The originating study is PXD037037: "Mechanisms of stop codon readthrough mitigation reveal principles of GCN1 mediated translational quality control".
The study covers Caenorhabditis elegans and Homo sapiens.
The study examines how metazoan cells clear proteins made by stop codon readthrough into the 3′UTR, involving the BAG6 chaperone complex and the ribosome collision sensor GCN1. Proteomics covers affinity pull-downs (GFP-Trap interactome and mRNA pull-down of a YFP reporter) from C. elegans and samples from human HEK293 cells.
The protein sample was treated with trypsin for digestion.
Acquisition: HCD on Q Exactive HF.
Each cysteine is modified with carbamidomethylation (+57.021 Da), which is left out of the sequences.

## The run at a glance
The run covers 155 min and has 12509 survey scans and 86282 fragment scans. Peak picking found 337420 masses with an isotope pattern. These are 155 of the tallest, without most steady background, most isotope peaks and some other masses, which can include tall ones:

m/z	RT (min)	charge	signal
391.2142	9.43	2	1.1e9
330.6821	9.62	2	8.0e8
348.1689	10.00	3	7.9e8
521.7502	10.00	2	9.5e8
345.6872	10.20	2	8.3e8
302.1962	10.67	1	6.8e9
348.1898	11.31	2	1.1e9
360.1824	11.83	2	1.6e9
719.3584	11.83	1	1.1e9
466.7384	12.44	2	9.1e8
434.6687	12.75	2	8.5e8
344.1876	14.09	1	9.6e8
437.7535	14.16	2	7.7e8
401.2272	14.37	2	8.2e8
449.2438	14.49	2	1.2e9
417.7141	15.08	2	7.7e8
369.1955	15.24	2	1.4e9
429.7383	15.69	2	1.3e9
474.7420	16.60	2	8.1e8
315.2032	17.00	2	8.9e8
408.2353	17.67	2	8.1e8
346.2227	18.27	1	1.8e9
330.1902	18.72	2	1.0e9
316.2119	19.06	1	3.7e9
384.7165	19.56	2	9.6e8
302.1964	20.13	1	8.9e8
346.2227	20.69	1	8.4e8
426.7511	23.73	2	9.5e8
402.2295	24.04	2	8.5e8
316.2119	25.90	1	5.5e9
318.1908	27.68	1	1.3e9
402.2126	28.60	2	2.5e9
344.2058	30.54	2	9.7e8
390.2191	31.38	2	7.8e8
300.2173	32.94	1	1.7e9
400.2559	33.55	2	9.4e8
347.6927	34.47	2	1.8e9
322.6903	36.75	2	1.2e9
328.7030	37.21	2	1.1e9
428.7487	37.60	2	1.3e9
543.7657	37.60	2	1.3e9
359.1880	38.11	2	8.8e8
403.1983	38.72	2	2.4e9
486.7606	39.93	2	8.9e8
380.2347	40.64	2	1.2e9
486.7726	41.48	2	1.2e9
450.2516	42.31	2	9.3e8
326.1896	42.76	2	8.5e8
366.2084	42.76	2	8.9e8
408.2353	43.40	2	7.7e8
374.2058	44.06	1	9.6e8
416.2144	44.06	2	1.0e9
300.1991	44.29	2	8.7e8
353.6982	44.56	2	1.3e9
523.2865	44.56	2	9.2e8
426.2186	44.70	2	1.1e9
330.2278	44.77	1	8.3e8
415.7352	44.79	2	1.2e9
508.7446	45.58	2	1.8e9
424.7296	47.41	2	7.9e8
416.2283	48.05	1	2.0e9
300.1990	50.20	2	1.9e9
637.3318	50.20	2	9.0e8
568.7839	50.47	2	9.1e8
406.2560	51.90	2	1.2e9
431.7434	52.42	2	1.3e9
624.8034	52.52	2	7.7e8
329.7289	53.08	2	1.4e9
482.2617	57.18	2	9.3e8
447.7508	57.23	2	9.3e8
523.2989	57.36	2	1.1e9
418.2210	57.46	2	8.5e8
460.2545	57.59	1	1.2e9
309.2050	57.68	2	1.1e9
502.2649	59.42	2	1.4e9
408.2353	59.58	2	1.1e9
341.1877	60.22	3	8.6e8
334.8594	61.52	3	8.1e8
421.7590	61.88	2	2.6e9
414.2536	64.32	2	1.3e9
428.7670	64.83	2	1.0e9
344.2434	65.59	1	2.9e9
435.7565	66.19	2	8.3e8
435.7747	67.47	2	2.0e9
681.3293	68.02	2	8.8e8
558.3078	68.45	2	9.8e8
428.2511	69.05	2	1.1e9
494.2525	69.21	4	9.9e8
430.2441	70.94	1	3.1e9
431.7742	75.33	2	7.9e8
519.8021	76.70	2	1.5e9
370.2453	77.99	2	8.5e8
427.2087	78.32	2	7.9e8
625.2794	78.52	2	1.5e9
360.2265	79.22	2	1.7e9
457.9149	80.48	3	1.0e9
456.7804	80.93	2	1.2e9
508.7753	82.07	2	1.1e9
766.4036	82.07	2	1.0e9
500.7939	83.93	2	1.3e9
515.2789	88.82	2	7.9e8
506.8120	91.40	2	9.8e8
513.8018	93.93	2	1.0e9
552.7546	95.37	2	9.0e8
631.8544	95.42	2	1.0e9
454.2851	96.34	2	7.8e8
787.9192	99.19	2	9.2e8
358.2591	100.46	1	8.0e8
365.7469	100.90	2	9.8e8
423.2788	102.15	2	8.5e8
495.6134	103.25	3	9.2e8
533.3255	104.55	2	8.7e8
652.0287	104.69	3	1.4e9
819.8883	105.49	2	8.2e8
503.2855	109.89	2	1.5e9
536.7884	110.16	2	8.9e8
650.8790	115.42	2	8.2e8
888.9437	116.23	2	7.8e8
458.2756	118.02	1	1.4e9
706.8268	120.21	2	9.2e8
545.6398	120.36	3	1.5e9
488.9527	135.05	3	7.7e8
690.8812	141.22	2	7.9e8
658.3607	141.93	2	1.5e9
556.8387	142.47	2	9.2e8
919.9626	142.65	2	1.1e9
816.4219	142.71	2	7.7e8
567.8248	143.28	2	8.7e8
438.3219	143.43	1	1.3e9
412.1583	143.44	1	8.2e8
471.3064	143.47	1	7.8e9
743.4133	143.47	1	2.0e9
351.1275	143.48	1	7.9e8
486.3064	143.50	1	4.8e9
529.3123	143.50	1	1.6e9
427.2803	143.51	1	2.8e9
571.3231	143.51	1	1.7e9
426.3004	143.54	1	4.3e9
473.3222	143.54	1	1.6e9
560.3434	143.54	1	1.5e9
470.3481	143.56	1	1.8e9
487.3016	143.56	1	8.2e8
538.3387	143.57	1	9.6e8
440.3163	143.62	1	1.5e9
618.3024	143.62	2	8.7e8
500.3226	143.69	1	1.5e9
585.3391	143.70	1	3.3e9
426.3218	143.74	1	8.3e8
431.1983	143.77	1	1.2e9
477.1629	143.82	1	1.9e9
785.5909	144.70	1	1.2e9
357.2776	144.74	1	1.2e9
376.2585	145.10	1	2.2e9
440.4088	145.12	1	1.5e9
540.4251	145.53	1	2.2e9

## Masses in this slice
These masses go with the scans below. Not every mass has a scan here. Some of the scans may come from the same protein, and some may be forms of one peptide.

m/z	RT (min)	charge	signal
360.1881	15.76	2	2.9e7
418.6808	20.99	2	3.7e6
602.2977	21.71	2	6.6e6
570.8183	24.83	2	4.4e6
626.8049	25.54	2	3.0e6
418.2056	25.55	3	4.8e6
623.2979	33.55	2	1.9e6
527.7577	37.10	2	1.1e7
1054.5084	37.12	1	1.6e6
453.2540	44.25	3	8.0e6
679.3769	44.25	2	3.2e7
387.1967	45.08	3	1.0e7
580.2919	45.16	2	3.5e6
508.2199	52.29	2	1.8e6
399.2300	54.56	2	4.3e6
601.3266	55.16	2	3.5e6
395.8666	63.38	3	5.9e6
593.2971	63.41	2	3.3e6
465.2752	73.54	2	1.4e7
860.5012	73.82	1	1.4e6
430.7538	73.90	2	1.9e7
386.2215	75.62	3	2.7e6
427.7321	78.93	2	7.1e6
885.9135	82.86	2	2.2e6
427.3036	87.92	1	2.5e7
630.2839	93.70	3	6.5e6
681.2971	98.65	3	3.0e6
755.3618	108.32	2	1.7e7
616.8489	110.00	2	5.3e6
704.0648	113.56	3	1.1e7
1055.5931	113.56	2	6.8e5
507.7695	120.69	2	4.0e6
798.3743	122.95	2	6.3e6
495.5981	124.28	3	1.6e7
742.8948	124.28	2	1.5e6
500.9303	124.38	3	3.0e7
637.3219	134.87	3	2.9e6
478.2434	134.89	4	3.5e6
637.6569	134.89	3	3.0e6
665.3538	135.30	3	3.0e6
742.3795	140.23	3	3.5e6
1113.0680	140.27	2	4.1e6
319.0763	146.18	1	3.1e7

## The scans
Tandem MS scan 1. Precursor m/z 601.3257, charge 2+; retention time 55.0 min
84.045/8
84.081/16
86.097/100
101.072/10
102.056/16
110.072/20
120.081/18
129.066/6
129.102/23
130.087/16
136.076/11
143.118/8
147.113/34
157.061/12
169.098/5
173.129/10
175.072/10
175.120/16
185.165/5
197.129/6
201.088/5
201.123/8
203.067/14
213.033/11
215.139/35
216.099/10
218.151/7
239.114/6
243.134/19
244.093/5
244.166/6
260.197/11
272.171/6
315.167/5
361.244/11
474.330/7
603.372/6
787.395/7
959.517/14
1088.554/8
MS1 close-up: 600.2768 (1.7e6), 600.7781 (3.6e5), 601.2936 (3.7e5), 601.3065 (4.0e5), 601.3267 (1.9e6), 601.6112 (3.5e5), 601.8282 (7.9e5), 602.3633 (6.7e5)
Possible peptides:
1. IENNQELTLK (prob. 99%)
What each peak is: 147.11 y1, 260.20 y2, 361.24 y3, 474.33 y4, 603.37 y5, 959.52 y8, 1088.55 y9, 243.13 b2, 129.10 y1-H2O, 130.09 y1-NH3, 215.14 a2, 216.10 int. EN-CO, 244.09 int. EN, 84.05 Imm-E-H2O, 84.08 Imm-K-NH3, 86.10 Imm-L/I, 101.07 Imm-Q, 102.06 Imm-E

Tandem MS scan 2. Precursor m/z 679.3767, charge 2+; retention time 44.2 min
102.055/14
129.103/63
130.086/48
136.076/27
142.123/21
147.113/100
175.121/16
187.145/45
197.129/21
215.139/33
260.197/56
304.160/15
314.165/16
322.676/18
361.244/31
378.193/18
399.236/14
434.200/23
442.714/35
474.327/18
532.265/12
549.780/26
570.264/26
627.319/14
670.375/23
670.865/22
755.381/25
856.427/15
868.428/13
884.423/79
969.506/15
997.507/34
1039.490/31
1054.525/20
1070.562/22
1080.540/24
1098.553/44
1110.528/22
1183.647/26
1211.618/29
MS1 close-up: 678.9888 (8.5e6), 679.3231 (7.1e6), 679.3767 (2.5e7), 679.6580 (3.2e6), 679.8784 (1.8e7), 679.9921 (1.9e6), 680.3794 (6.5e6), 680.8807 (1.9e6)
Relative to scan 1, this peptide measures about 156.10 Da heavier. Recurring here: scan 1's y1, y2, y3 and y4. Moved by the same mass: that scan's b2 to 399.24 (b3 here).
Possible peptides:
1. RIENNQELTLK (prob. 99%)
What each peak is: 147.11 y1, 260.20 y2, 361.24 y3, 474.33 y4, 399.24 b3, 627.32 b5, 314.17 b5^2, 755.38 b6, 378.19 b6^2, 884.42 b7, 442.71 b7^2, 997.51 b8, 1098.55 b9, 549.78 b9^2, 129.10 y1-H2O, 130.09 y1-NH3, 434.20 b7-NH3^2, 1080.54 b9-H2O, 856.43 a7, 969.51 a8, 1070.56 a9, 670.38 parent-H2O^2, 670.87 parent-NH3^2, 102.06 Imm-E
Probable second peptide in the scan: ITTSGSYNTAGNANLHEER, 3+, precursor 678.99. Ions: 175.12 y1, 215.14 b2, 304.16 y2, 570.26 y4, 868.43 y7, 1039.49 y9, 1110.53 y10

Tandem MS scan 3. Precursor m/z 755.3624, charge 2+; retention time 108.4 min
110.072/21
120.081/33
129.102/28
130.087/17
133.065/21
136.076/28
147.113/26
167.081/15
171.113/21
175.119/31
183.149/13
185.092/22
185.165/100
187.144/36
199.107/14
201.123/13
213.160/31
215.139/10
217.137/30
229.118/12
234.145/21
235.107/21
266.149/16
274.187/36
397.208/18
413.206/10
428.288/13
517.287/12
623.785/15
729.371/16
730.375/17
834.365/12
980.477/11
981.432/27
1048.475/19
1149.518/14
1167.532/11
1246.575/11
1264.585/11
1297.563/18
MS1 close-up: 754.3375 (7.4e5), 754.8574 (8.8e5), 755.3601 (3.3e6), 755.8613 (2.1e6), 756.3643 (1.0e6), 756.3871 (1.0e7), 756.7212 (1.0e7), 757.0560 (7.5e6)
Possible peptides:
1. MLPSVFENSDDVR isolated at M+1 (prob. 99%)
What each peak is: 175.12 y1, 274.19 y2, 834.37 y7, 981.43 y8, 1167.53 y10, 1264.59 y11, 1149.52 y10-H2O, 1246.58 y11-H2O, 623.79 y11-H2O^2, 217.14 a2, 120.08 Imm-F

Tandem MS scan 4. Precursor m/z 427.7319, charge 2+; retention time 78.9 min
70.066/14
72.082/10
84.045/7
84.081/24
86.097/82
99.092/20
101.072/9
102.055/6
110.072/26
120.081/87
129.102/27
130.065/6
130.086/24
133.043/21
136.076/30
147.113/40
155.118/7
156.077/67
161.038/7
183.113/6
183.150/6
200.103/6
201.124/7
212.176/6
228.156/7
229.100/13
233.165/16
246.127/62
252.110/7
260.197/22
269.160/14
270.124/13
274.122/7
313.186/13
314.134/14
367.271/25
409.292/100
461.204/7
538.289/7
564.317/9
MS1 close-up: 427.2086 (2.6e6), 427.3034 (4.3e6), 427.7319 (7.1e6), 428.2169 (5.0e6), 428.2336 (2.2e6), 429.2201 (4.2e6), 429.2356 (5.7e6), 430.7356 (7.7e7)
Possible peptides: no reliable match

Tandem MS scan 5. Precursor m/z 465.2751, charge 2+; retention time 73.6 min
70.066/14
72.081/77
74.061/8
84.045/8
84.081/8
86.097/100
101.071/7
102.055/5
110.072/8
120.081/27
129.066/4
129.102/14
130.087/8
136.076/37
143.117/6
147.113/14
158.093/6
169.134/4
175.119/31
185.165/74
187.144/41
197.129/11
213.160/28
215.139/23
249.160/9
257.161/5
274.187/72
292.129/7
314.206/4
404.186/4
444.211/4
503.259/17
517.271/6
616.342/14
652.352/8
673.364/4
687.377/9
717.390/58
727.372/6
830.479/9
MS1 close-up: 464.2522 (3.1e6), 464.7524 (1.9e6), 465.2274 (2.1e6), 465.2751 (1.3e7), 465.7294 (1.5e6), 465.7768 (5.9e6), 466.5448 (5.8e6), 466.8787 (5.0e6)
Possible peptides:
1. VLTLNDVR (prob. 99%)
What each peak is: 175.12 y1, 274.19 y2, 503.26 y4, 616.34 y5, 717.39 y6, 830.48 y7, 213.16 b2, 314.21 b3, 158.09 y1-NH3, 257.16 y2-NH3, 185.17 a2, 187.14 int. LT-CO, 197.13 int. LT-H2O, 215.14 int. LT, 444.21 int. TLND, 72.08 Imm-V, 74.06 Imm-T, 86.10 Imm-L/I

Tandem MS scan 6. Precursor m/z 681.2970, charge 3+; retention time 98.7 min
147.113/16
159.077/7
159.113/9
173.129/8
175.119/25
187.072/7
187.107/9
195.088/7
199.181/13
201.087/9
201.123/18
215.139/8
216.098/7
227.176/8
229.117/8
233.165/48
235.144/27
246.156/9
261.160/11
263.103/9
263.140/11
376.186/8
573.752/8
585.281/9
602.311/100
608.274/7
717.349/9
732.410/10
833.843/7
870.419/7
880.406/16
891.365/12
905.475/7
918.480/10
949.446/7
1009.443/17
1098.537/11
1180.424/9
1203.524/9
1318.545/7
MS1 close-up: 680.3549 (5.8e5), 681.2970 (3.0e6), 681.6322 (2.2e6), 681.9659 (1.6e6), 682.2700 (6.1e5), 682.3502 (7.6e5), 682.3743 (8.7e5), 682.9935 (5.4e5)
Possible peptides:
1. LFDANYDGHEYDPMQAR (prob. 99%)
What each peak is: 175.12 y1, 246.16 y2, 602.31 y5, 880.41 y7, 1009.44 y8, 573.75 y9^2, 1203.52 y10, 1318.55 y11, 833.84 y14^2, 891.37 y15^2, 261.16 b2, 376.19 b3, 585.28 y5-NH3, 233.17 a2, 159.08 int. DA-CO, 187.07 int. DA, 195.09 int. GH, 263.10 int. FD

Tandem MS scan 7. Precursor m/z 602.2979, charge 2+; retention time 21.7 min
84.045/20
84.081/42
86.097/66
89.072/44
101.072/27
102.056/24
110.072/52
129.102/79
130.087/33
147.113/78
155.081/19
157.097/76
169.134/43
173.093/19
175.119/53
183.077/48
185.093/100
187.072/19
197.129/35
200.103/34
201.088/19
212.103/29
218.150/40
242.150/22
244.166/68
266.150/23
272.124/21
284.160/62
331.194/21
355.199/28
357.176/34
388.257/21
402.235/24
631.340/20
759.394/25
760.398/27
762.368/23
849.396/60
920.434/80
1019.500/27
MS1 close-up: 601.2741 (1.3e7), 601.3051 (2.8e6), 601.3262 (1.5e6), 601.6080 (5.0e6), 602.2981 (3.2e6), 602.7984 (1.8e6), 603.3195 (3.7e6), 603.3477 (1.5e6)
Possible peptides:
1. SPVASSSADASPK (prob. 99%)
What each peak is: 147.11 y1, 244.17 y2, 331.19 y3, 402.24 y4, 762.37 y8, 849.40 y9, 920.43 y10, 1019.50 y11, 185.09 b2, 284.16 b3, 355.20 b4, 129.10 y1-H2O, 130.09 y1-NH3, 266.15 b3-H2O, 157.10 a2, 169.13 int. PV-CO, 187.07 int. AD, 197.13 int. PV, 84.08 Imm-K-NH3

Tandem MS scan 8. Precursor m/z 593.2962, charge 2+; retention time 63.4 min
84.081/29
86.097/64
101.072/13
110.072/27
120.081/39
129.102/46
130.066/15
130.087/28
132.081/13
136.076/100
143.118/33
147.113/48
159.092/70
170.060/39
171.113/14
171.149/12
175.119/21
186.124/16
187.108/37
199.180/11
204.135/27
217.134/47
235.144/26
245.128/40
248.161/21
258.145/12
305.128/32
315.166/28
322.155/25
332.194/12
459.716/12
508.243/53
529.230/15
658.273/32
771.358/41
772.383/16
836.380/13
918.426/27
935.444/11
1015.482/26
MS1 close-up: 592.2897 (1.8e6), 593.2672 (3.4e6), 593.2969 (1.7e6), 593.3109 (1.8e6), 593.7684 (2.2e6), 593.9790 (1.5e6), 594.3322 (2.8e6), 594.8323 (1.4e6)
Possible peptides:
1. AVPFIECHGR (prob. 99%)
What each peak is: 175.12 y1, 529.23 y4, 658.27 y5, 771.36 y6, 918.43 y7, 459.72 y7^2, 1015.48 y8, 508.24 y8^2, 171.11 b2, 143.12 a2, 86.10 Imm-L/I, 110.07 Imm-H, 120.08 Imm-F

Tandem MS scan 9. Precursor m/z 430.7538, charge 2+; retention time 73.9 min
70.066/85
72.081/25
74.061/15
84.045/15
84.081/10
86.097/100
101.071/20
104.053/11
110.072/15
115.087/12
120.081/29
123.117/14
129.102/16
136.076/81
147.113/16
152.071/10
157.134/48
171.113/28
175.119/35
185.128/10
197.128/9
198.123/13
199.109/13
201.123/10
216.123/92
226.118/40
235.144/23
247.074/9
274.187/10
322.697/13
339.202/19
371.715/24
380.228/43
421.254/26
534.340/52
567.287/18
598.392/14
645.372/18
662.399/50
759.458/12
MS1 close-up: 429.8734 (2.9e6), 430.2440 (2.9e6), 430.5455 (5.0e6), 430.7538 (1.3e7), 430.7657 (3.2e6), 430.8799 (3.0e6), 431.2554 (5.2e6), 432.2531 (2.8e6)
Possible peptides:
1. TPQLFVR (prob. 99%)
What each peak is: 175.12 y1, 274.19 y2, 421.25 y3, 534.34 y4, 662.40 y5, 759.46 y6, 380.23 y6^2, 199.11 b2, 645.37 y5-NH3, 371.72 y6-NH3^2, 74.06 a1, 171.11 a2, 198.12 int. PQ-CO, 226.12 int. PQ, 339.20 int. PQL, 70.07 Imm-P, 72.08 Imm-V, 84.05 Imm-Q-NH3, 86.10 Imm-L/I, 101.07 Imm-Q, 120.08 Imm-F

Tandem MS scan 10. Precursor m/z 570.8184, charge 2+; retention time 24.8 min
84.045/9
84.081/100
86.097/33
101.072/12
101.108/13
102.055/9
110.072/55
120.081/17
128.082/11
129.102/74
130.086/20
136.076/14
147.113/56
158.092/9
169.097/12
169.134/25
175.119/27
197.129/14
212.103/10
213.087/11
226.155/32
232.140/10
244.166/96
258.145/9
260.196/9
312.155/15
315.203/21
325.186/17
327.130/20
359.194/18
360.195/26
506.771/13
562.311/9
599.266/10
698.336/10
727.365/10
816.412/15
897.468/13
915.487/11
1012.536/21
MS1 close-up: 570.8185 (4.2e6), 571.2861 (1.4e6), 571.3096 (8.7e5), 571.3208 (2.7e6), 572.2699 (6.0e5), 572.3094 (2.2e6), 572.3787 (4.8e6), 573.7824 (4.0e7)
Possible peptides:
1. KPVDESAVAPK (prob. 99%)
What each peak is: 147.11 y1, 244.17 y2, 315.20 y3, 816.41 y8, 915.49 y9, 1012.54 y10, 506.77 y10^2, 226.16 b2, 727.37 b7, 897.47 b9, 129.10 y1-H2O, 130.09 y1-NH3, 101.11 a1, 562.31 parent-NH3^2, 258.15 int. SAV, 312.16 int. PVD, 599.27 int. PVDESA, 84.05 Imm-E-H2O, 84.08 Imm-K-NH3, 102.06 Imm-E

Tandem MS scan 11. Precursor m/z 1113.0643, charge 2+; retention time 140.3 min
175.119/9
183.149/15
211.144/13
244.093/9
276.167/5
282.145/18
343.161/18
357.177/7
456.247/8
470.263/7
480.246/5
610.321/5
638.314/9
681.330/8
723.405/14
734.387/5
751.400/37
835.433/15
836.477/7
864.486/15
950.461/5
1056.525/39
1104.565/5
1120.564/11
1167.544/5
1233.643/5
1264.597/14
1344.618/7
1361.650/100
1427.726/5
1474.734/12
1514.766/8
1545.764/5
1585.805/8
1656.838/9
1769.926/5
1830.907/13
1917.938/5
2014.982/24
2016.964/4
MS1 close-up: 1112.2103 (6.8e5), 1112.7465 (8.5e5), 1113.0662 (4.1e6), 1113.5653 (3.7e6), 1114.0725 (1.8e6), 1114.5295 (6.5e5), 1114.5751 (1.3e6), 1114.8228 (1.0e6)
Possible peptides:
1. IPPSPTSALPPPQFFNEETR (prob. 99%)
What each peak is: 175.12 y1, 276.17 y2, 1167.54 y9, 1264.60 y10, 1361.65 y11, 681.33 y11^2, 1474.73 y12, 1545.76 y13, 1830.91 y16, 1917.94 y17, 2014.98 y18, 1056.53 y19^2, 211.14 b2, 751.40 b8, 864.49 b9, 1344.62 y11-NH3, 950.46 y17-H2O^2, 183.15 a2, 723.41 a8, 244.09 int. NE, 282.15 int. PPS, 357.18 int. PTSA, 470.26 int. PTSAL, 480.25 int. PPSPT

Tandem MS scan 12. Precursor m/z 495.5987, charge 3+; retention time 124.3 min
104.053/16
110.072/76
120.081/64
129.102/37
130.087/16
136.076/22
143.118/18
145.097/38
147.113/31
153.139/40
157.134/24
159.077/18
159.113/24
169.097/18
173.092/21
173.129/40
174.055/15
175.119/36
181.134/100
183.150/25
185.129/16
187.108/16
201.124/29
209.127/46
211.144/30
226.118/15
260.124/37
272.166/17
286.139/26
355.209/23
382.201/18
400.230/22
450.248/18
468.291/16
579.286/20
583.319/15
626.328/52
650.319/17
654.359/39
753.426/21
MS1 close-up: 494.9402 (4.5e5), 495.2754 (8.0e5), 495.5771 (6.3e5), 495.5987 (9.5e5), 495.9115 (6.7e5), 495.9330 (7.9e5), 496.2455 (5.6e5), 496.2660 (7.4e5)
Possible peptides:
1. VSALETMVADLHAK (prob. 99%)
What each peak is: 147.11 y1, 355.21 y3, 468.29 y4, 583.32 y5, 654.36 y6, 753.43 y7, 187.11 b2, 129.10 y1-H2O, 130.09 y1-NH3, 201.12 y2-NH3, 169.10 b2-H2O, 159.11 a2, 286.14 int. VAD, 104.05 Imm-M, 110.07 Imm-H

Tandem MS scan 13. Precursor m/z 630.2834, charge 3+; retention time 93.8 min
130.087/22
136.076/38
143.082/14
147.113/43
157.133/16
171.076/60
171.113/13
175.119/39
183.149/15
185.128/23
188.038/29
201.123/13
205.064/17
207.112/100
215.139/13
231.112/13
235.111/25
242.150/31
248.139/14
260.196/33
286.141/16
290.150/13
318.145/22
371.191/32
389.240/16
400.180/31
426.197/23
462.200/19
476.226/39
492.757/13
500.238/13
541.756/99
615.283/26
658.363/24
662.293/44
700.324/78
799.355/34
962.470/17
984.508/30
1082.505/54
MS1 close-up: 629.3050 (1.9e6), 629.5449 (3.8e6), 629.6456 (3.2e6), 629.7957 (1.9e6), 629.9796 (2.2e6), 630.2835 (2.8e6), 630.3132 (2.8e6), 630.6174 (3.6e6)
Possible peptides:
1. GM(+15.99)DGLP(+15.99)GFP(+15.99)GLHGEP(+15.99)GMR (prob. 30%)
2. GM(+15.99)DGLP(+15.99)GFP(+15.99)GLHGEPGM(+15.99)R (prob. 5%)
The fragments leave the site open.
What each peak is for the first candidate: 175.12 y1, 476.23 y4, 662.29 y6, 799.36 y7, 400.18 y7^2, 1082.51 y10, 541.76 y10^2, 700.32 y13^2, 205.06 b2, 426.20 b5-CH4SO, 286.14 int. DGL, 318.15 int. P(+15.99)GF

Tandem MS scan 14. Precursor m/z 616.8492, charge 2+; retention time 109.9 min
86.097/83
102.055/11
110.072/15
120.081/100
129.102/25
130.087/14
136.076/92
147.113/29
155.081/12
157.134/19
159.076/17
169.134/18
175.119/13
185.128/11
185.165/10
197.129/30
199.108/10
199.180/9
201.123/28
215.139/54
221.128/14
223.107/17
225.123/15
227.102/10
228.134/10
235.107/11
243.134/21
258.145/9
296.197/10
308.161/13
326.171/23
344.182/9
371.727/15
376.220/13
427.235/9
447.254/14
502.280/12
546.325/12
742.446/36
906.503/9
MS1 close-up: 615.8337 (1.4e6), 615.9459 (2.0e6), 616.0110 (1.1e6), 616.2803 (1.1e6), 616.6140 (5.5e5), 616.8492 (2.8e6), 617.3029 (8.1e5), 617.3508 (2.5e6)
Possible peptides:
1. ELTFPVVATQK (prob. 99%)
What each peak is: 147.11 y1, 376.22 y3, 447.25 y4, 546.33 y5, 742.45 y7, 371.73 y7^2, 243.13 b2, 344.18 b3, 129.10 y1-H2O, 130.09 y1-NH3, 258.15 y2-NH3, 225.12 b2-H2O, 326.17 b3-H2O, 102.06 a1, 215.14 a2, 169.13 int. PV-CO, 197.13 int. PV, 296.20 int. PVV, 86.10 Imm-L/I, 120.08 Imm-F

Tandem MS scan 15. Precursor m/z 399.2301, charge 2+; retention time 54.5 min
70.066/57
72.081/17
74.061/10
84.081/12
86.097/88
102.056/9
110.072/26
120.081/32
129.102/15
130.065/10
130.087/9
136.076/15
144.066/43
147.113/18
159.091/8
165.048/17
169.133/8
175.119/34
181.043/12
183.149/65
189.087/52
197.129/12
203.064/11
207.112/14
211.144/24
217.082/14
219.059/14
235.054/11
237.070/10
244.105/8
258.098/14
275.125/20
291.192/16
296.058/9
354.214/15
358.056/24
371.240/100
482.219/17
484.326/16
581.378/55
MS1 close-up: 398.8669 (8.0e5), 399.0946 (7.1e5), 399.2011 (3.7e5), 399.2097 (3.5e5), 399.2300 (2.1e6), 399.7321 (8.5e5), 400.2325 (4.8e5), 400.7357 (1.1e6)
Possible peptides:
1. DTPLPVR (prob. 60%)
What each peak is: 175.12 y1, 371.24 y3, 484.33 y4, 581.38 y5, 291.19 y5^2, 217.08 b2, 354.21 y3-NH3, 189.09 a2, 169.13 int. PV-CO, 183.15 int. PL-CO, 197.13 int. PV, 211.14 int. PL, 70.07 Imm-P, 72.08 Imm-V, 74.06 Imm-T, 86.10 Imm-L/I

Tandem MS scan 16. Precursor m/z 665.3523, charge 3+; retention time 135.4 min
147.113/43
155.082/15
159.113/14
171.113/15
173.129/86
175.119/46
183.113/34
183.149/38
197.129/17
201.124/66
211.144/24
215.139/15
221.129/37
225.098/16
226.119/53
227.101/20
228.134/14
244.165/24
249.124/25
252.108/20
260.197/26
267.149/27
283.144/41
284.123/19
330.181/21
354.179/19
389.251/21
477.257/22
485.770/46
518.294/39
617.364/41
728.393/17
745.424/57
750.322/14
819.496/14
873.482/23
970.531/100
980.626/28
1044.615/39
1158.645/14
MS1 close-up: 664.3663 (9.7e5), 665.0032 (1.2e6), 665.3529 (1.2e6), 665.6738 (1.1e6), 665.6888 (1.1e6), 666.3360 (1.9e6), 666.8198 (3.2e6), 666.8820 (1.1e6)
Possible peptides:
1. VTFYTSHNPQSVLM(+15.99)ILK (prob. 90%)
What each peak is: 147.11 y1, 260.20 y2, 819.50 y7, 1044.62 y9, 1158.65 y10, 201.12 b2, 183.11 b2-H2O, 330.18 b3-H2O, 173.13 a2

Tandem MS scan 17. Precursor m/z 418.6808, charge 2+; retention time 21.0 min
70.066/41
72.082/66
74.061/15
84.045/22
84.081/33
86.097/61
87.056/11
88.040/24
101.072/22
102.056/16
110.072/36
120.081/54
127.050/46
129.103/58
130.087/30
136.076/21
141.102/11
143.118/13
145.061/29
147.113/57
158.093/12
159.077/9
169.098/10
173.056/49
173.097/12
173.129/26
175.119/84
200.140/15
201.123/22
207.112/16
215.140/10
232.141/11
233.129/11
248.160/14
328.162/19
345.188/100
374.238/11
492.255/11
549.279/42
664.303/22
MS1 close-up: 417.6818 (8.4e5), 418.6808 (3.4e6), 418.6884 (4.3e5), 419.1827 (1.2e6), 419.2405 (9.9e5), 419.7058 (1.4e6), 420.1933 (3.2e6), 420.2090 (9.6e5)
Possible peptides:
1. GDDGFP(+15.99)GR (prob. 90%)
What each peak is: 175.12 y1, 232.14 y2, 345.19 y3, 492.26 y4, 549.28 y5, 664.30 y6, 173.06 b2, 158.09 y1-NH3, 328.16 y3-NH3, 145.06 a2, 70.07 Imm-P, 88.04 Imm-D, 120.08 Imm-F

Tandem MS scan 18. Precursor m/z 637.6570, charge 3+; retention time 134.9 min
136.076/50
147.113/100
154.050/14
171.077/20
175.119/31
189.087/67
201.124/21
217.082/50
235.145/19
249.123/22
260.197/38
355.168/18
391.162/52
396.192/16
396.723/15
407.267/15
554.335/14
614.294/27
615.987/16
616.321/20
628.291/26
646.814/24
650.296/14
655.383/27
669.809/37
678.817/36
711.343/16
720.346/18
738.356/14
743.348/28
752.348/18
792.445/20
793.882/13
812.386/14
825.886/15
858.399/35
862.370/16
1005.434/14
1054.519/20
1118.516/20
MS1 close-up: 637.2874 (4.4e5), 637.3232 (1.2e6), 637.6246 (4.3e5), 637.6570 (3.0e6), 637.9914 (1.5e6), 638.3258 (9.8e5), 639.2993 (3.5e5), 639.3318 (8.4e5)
Possible peptides:
1. SEEQRLDM(+15.99)LHTFFLK isolated at M+1 (prob. 99%)
What each peak is: 147.11 y1, 260.20 y2, 407.27 y3, 554.34 y4, 655.38 y5, 792.45 y6, 396.72 y6^2, 217.08 b2, 858.40 b7, 1005.43 b8, 1118.52 b9, 628.29 b10^2, 678.82 b11^2, 752.35 b12^2, 825.89 b13^2, 1054.52 b9-CH4SO, 669.81 b11-H2O^2, 743.35 b12-H2O^2, 189.09 a2, 615.99 parent-CH4SO^3, 249.12 int. TF, 396.19 int. TFF, 616.32 parent-CH4SO^3 isotope

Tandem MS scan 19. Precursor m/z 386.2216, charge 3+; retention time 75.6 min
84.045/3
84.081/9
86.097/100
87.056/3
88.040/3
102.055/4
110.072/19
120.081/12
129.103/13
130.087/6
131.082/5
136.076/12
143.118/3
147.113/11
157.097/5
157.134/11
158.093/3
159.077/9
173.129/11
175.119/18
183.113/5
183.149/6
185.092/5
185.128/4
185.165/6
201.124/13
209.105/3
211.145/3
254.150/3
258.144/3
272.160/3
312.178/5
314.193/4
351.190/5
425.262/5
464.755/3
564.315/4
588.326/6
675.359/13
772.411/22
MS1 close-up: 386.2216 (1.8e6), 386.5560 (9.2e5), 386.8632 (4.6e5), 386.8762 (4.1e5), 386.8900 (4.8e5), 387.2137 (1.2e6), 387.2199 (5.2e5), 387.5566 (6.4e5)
Possible peptides:
1. ISALPSYIHR (prob. 99%)
What each peak is: 175.12 y1, 312.18 y2, 425.26 y3, 588.33 y4, 675.36 y5, 772.41 y6, 201.12 b2, 272.16 b3, 158.09 y1-NH3, 183.11 b2-H2O, 254.15 b3-H2O, 173.13 a2, 131.08 int. SA-CO, 157.10 int. PS-CO, 157.13 int. AL-CO, 159.08 int. SA, 183.15 int. LP-CO, 185.09 int. PS, 185.13 int. AL, 211.15 int. LP, 86.10 Imm-L/I, 110.07 Imm-H, 136.08 Imm-Y

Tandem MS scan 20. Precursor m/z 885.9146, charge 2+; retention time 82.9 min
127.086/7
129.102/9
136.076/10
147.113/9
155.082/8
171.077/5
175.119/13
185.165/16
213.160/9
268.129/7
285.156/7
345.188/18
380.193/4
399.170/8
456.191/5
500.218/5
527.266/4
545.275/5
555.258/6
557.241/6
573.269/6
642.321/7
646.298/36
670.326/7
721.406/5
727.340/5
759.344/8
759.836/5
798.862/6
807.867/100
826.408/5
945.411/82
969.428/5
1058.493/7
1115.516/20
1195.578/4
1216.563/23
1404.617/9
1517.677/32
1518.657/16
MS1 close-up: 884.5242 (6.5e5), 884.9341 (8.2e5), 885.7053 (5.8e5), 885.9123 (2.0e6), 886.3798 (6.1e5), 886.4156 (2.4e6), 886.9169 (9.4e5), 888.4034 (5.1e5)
Possible peptides:
1. VGPP(+15.99)GMTGLP(+15.99)GEP(+15.99)GMP(+15.99)GR (prob. 50%)
2. VGPP(+15.99)GMTGLP(+15.99)GEPGM(+15.99)P(+15.99)GR (prob. 20%)
The fragments leave the site open.
What each peak is for the first candidate: 175.12 y1, 345.19 y3, 646.30 y6, 945.41 y9, 1058.49 y10, 1115.52 y11, 1216.56 y12, 1404.62 y14, 1517.68 y15, 759.34 y15^2, 807.87 y16^2, 555.26 b6, 826.41 b9, 798.86 y16-H2O^2, 129.10 a2, 527.27 a6, 127.09 int. GP-CO, 155.08 int. GP, 171.08 int. P(+15.99)G, 268.13 int. GPP(+15.99), 399.17 int. PP(+15.99)GM, 500.22 int. PP(+15.99)GMT, 557.24 int. PP(+15.99)GMTG, 573.27 int. P(+15.99)GMTGL

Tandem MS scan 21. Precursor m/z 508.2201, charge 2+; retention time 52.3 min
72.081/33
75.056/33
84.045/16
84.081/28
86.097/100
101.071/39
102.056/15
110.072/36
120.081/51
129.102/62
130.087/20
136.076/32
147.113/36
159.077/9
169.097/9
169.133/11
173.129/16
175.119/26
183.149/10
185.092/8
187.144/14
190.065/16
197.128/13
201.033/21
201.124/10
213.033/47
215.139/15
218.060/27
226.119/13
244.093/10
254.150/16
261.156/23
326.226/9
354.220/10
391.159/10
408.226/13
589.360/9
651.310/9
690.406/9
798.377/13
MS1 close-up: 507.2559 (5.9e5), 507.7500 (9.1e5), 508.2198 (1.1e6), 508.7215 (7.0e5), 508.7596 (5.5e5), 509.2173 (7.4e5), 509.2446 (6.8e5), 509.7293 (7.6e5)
Possible peptides:
1. GCFDQFNK (prob. 99%)
What each peak is: 147.11 y1, 261.16 y2, 408.23 y3, 651.31 y5, 798.38 y6, 218.06 b2, 129.10 y1-H2O, 130.09 y1-NH3, 190.07 a2, 391.16 int. FDQ, 84.05 Imm-Q-NH3, 84.08 Imm-K-NH3, 101.07 Imm-Q, 120.08 Imm-F

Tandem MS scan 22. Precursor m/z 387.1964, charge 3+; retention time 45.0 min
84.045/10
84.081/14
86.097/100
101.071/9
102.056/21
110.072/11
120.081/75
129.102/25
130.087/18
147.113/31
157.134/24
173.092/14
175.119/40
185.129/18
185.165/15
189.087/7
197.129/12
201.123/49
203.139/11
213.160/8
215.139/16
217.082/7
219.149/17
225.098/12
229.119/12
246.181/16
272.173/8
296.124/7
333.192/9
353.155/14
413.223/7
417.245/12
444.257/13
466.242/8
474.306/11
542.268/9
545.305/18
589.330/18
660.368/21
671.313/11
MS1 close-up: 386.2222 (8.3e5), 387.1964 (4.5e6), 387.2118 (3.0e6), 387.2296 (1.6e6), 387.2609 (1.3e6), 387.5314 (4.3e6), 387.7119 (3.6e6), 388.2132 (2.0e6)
Possible peptides:
1. FVELEEHTR (prob. 95%)
What each peak is: 175.12 y1, 413.22 y3, 542.27 y4, 671.31 y5, 219.15 a2, 84.05 Imm-E-H2O, 86.10 Imm-L/I, 102.06 Imm-E, 110.07 Imm-H, 120.08 Imm-F

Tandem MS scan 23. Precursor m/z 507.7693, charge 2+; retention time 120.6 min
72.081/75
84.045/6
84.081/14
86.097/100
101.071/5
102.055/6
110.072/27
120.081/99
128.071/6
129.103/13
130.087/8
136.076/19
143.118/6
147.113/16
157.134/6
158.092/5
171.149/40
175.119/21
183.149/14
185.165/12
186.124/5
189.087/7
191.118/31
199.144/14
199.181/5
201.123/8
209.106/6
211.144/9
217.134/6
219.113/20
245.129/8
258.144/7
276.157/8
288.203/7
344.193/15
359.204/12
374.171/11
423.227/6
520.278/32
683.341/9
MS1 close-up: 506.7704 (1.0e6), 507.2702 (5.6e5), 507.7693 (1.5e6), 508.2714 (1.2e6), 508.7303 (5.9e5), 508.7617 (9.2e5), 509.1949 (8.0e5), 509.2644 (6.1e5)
Possible peptides:
1. FAIYPFEK (prob. 99%)
What each peak is: 147.11 y1, 276.16 y2, 423.23 y3, 520.28 y4, 683.34 y5, 219.11 b2, 129.10 y1-H2O, 130.09 y1-NH3, 258.14 y2-H2O, 191.12 a2, 217.13 int. PF-CO, 245.13 int. PF, 374.17 int. PFE, 84.05 Imm-E-H2O, 84.08 Imm-K-NH3, 86.10 Imm-L/I, 102.06 Imm-E, 120.08 Imm-F, 136.08 Imm-Y

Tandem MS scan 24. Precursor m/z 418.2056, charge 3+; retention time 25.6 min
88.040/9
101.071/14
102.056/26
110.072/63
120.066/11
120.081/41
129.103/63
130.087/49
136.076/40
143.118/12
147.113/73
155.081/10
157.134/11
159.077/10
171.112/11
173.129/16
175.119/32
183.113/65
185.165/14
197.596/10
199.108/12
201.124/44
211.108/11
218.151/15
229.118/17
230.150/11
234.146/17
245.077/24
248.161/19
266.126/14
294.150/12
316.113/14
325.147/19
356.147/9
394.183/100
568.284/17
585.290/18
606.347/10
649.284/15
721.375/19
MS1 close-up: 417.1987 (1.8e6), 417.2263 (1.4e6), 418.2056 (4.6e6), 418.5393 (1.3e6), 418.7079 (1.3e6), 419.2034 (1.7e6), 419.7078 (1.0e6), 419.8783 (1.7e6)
Possible peptides:
1. HQAGPLPEEM(+15.99)K (prob. 99%)
What each peak is: 147.11 y1, 294.15 y2, 649.28 y5, 325.15 y5^2, 266.13 b2, 394.18 b4, 197.60 b4^2, 129.10 y1-H2O, 130.09 y1-NH3, 230.15 y2-CH4SO, 585.29 y5-CH4SO, 356.15 int. PEE, 101.07 Imm-Q, 102.06 Imm-E, 110.07 Imm-H

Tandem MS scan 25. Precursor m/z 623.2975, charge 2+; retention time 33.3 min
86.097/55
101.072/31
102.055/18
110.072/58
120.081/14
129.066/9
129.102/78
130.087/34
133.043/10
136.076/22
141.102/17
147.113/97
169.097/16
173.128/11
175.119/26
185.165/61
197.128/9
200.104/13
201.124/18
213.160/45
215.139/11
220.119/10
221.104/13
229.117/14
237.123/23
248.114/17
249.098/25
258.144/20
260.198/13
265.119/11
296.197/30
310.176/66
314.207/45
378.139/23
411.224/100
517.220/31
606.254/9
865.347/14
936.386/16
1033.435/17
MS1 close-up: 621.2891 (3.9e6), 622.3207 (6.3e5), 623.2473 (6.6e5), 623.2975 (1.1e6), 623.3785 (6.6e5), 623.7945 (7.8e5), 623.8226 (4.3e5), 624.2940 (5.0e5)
Possible peptides:
1. VIPAEDTDEEK (prob. 90%)
What each peak is: 147.11 y1, 865.35 y7, 936.39 y8, 1033.44 y9, 517.22 y9^2, 213.16 b2, 129.10 y1-H2O, 130.09 y1-NH3, 258.14 y2-H2O, 185.17 a2, 411.22 int. IPAE, 86.10 Imm-L/I, 102.06 Imm-E

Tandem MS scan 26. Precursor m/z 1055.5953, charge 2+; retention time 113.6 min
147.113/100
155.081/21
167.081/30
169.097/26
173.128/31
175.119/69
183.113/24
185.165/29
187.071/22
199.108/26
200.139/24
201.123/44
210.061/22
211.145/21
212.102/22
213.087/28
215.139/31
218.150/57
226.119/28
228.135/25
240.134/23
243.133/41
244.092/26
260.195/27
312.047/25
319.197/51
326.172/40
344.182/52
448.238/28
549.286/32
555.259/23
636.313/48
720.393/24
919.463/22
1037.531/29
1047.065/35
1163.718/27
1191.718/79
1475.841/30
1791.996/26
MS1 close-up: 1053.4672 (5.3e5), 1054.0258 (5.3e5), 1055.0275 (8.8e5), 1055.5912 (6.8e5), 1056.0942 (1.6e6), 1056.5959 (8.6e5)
Possible peptides:
1. LETVPLRPTALPSVSTETAK (prob. 90%)
What each peak is: 147.11 y1, 218.15 y2, 319.20 y3, 448.24 y4, 549.29 y5, 636.31 y6, 919.46 y9, 243.13 b2, 344.18 b3, 1191.72 b11, 1792.00 b17, 200.14 y2-H2O, 201.12 y2-NH3, 720.39 y14-H2O^2, 326.17 b3-H2O, 215.14 a2, 1163.72 a11, 1047.07 parent-NH3^2, 199.11 int. PT, 211.15 int. PL

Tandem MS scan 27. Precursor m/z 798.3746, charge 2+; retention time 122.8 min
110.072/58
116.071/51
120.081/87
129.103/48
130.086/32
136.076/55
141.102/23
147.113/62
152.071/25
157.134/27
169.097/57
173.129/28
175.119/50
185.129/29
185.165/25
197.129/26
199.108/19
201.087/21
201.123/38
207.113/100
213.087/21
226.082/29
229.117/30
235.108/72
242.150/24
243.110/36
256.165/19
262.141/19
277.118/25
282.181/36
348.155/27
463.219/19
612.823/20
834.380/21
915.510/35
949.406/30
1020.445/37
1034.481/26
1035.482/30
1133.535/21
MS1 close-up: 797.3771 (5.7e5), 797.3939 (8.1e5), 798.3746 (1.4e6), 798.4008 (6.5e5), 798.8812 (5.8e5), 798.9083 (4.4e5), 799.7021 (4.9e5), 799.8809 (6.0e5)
Possible peptides:
1. SFLDLADGAQANMDK (prob. 99%)
What each peak is: 147.11 y1, 262.14 y2, 834.38 y8, 949.41 y9, 1020.45 y10, 1133.54 y11, 235.11 b2, 463.22 b4, 129.10 y1-H2O, 130.09 y1-NH3, 207.11 a2, 120.08 Imm-F

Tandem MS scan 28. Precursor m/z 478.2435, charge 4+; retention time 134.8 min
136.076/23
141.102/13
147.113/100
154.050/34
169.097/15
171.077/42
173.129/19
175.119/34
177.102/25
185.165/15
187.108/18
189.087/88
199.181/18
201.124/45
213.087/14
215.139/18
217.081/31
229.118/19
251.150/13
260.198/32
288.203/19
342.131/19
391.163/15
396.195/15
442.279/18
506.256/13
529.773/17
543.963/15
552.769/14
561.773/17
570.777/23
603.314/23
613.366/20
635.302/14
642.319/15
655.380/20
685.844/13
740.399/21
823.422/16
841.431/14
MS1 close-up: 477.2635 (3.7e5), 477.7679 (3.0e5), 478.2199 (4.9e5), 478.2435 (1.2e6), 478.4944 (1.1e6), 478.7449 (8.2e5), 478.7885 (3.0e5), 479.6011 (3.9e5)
Possible peptides:
1. SEEQRLDM(+15.99)LHTFFLK (prob. 90%)
What each peak is: 147.11 y1, 260.20 y2, 655.38 y5, 217.08 b2, 189.09 a2, 396.20 int. TFF

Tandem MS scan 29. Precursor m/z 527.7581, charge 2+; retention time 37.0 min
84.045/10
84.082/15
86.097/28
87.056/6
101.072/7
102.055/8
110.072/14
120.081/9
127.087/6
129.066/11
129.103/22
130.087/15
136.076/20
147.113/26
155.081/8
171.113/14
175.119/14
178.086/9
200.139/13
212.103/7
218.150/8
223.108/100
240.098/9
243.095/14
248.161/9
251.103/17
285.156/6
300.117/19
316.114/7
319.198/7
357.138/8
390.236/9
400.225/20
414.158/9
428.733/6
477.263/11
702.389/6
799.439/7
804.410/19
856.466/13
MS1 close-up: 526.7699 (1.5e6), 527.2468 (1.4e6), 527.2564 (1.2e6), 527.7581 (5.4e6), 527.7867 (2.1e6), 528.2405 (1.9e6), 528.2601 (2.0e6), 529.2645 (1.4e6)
Possible peptides:
1. SYAEDVAATK (prob. 99%)
What each peak is: 147.11 y1, 248.16 y2, 319.20 y3, 390.24 y4, 804.41 y8, 251.10 b2, 129.10 y1-H2O, 130.09 y1-NH3, 223.11 a2, 316.11 int. AED, 84.05 Imm-E-H2O, 84.08 Imm-K-NH3, 102.06 Imm-E, 136.08 Imm-Y

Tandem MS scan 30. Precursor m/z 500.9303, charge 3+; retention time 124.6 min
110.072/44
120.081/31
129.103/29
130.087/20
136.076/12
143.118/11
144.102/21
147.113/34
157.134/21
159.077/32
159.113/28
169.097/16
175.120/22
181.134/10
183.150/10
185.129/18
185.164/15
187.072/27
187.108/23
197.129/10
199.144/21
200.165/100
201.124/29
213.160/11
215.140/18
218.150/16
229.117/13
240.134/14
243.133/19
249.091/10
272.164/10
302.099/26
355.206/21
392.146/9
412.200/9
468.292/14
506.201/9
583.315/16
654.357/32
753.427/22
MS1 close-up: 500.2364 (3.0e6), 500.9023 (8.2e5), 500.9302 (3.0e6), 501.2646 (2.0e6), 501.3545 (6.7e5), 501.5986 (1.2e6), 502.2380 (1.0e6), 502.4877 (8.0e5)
Relative to scan 12, this peptide measures about 15.99 Da heavier. Shared peaks include scan 12's b2, y1, y3, y4, y5, y6 and y7.
Possible peptides:
1. VSALETM(+15.99)VADLHAK (prob. 99%)
What each peak is: 147.11 y1, 218.15 y2, 355.21 y3, 468.29 y4, 583.32 y5, 654.36 y6, 753.43 y7, 187.11 b2, 129.10 y1-H2O, 130.09 y1-NH3, 201.12 y2-NH3, 169.10 b2-H2O, 240.13 b3-H2O, 159.11 a2, 110.07 Imm-H

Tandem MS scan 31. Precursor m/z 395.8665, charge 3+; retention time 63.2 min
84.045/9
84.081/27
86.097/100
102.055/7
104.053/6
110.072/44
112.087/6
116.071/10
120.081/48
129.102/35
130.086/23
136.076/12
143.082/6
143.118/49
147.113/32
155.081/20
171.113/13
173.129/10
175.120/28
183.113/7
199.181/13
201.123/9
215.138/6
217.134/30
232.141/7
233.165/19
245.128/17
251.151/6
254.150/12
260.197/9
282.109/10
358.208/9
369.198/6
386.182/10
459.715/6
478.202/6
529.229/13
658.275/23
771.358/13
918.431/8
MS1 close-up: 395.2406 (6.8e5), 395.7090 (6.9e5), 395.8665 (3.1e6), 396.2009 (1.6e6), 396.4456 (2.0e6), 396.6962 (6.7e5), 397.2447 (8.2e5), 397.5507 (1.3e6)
Same neutral mass as scan 8, in a different charge state and at about the same time. Shared peaks include that scan's b2, y1, y4, y5, y6, y7 and y7^2.
Possible peptides:
1. AVPFIECHGR (prob. 99%)
What each peak is: 175.12 y1, 232.14 y2, 369.20 y3, 529.23 y4, 658.28 y5, 771.36 y6, 386.18 y6^2, 918.43 y7, 459.72 y7^2, 171.11 b2, 143.12 a2, 217.13 int. PF-CO, 245.13 int. PF, 84.05 Imm-E-H2O, 86.10 Imm-L/I, 102.06 Imm-E, 110.07 Imm-H, 112.09 Imm-R-NH3, 120.08 Imm-F

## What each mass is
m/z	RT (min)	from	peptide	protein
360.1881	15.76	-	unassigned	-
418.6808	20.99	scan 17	GDDGFP(+15.99)GR	emb-9
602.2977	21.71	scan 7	SPVASSSADASPK	hmg-11
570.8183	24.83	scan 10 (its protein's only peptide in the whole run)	KPVDESAVAPK	Uncharacterized protein (O01553) (rests on one peptide)
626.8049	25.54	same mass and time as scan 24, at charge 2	HQAGPLPEEM(+15.99)K	ver-3
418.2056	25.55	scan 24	HQAGPLPEEM(+15.99)K	ver-3
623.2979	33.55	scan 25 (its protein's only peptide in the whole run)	VIPAEDTDEEK	usp-39 (rests on one peptide)
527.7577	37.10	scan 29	SYAEDVAATK	hmg-11
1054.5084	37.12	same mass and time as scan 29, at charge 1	SYAEDVAATK	hmg-11
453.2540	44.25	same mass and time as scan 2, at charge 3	RIENNQELTLK	sqst-1
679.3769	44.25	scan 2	RIENNQELTLK	sqst-1
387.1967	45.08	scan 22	FVELEEHTR	ver-3
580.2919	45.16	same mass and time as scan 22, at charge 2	FVELEEHTR	ver-3
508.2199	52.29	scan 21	GCFDQFNK	F52C9.3
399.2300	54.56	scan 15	DTPLPVR (uncertain)	ver-3 (or a close relative), if the peptide is right
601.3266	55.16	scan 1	IENNQELTLK	sqst-1
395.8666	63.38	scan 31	AVPFIECHGR	emb-9
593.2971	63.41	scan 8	AVPFIECHGR	emb-9
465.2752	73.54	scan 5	VLTLNDVR	ver-3
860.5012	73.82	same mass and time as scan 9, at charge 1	TPQLFVR	sqst-1
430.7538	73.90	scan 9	TPQLFVR	sqst-1
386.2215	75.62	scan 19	ISALPSYIHR	F52C9.3
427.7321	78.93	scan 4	unassigned	-
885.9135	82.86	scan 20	VGPP(+15.99)GMTGLP(+15.99)GEP(+15.99)GMP(+15.99)GR (uncertain)	emb-9, if the peptide is right
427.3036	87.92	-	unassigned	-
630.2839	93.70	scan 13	GM(+15.99)DGLP(+15.99)GFP(+15.99)GLHGEP(+15.99)GMR (only a guess)	emb-9, if the peptide is right
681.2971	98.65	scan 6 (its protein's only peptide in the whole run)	LFDANYDGHEYDPMQAR	ebp-1 (rests on one peptide)
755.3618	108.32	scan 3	MLPSVFENSDDVR isolated at M+1	F52C9.3
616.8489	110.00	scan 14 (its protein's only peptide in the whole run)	ELTFPVVATQK	WW domain-binding protein 11 (H2L0D2) (rests on one peptide)
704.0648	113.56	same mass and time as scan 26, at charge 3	LETVPLRPTALPSVSTETAK	sqst-1
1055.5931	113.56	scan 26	LETVPLRPTALPSVSTETAK	sqst-1
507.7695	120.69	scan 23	FAIYPFEK	ver-3
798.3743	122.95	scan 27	SFLDLADGAQANMDK	sqst-1
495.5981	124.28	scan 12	VSALETMVADLHAK	sqst-1
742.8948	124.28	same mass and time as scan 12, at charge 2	VSALETMVADLHAK	sqst-1
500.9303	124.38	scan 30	VSALETM(+15.99)VADLHAK	sqst-1
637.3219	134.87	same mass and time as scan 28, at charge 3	SEEQRLDM(+15.99)LHTFFLK	C37C3.2
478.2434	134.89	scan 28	SEEQRLDM(+15.99)LHTFFLK	C37C3.2
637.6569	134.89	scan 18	SEEQRLDM(+15.99)LHTFFLK isolated at M+1	C37C3.2
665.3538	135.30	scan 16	VTFYTSHNPQSVLM(+15.99)ILK	sqst-1
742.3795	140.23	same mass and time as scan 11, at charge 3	IPPSPTSALPPPQFFNEETR	sqst-1
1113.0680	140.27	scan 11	IPPSPTSALPPPQFFNEETR	sqst-1
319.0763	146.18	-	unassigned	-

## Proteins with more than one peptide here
- Scans 1, 2, 9, 11, 12, 16, 26, 27 and 30: 8 peptides of ZZ-type domain-containing protein (sqst-1, Q22436). These scans cover residues 15-31, 84-110, 127-137, 149-162, 313-332 and 352-366 of its 693 residues.
- Scans 3, 19 and 21: 3 peptides of Uncharacterized protein F52C9.3 (F52C9.3, Q10123). These scans cover residues 82-89, 170-182 and 390-399 of its 439 residues.
- Scans 5, 22, 23 and 24: 4 peptides of Tyrosine-protein kinase receptor ver-3 (ver-3, Q21038). These scans cover residues 39-47, 94-101, 362-369 and 813-823 of its 1227 residues. Scan 15 may belong here too.
- Scans 7 and 29: 2 peptides of HMG (hmg-11, G5EEL9). These scans cover residues 81-93 and 101-110 of its 137 residues.
- Scans 8, 17 and 31: 2 peptides of Collagen alpha-1(IV) chain (emb-9, P17139). These scans cover residues 1412-1419 and 1700-1709 of its 1759 residues. Scans 13 and 20 may belong here too.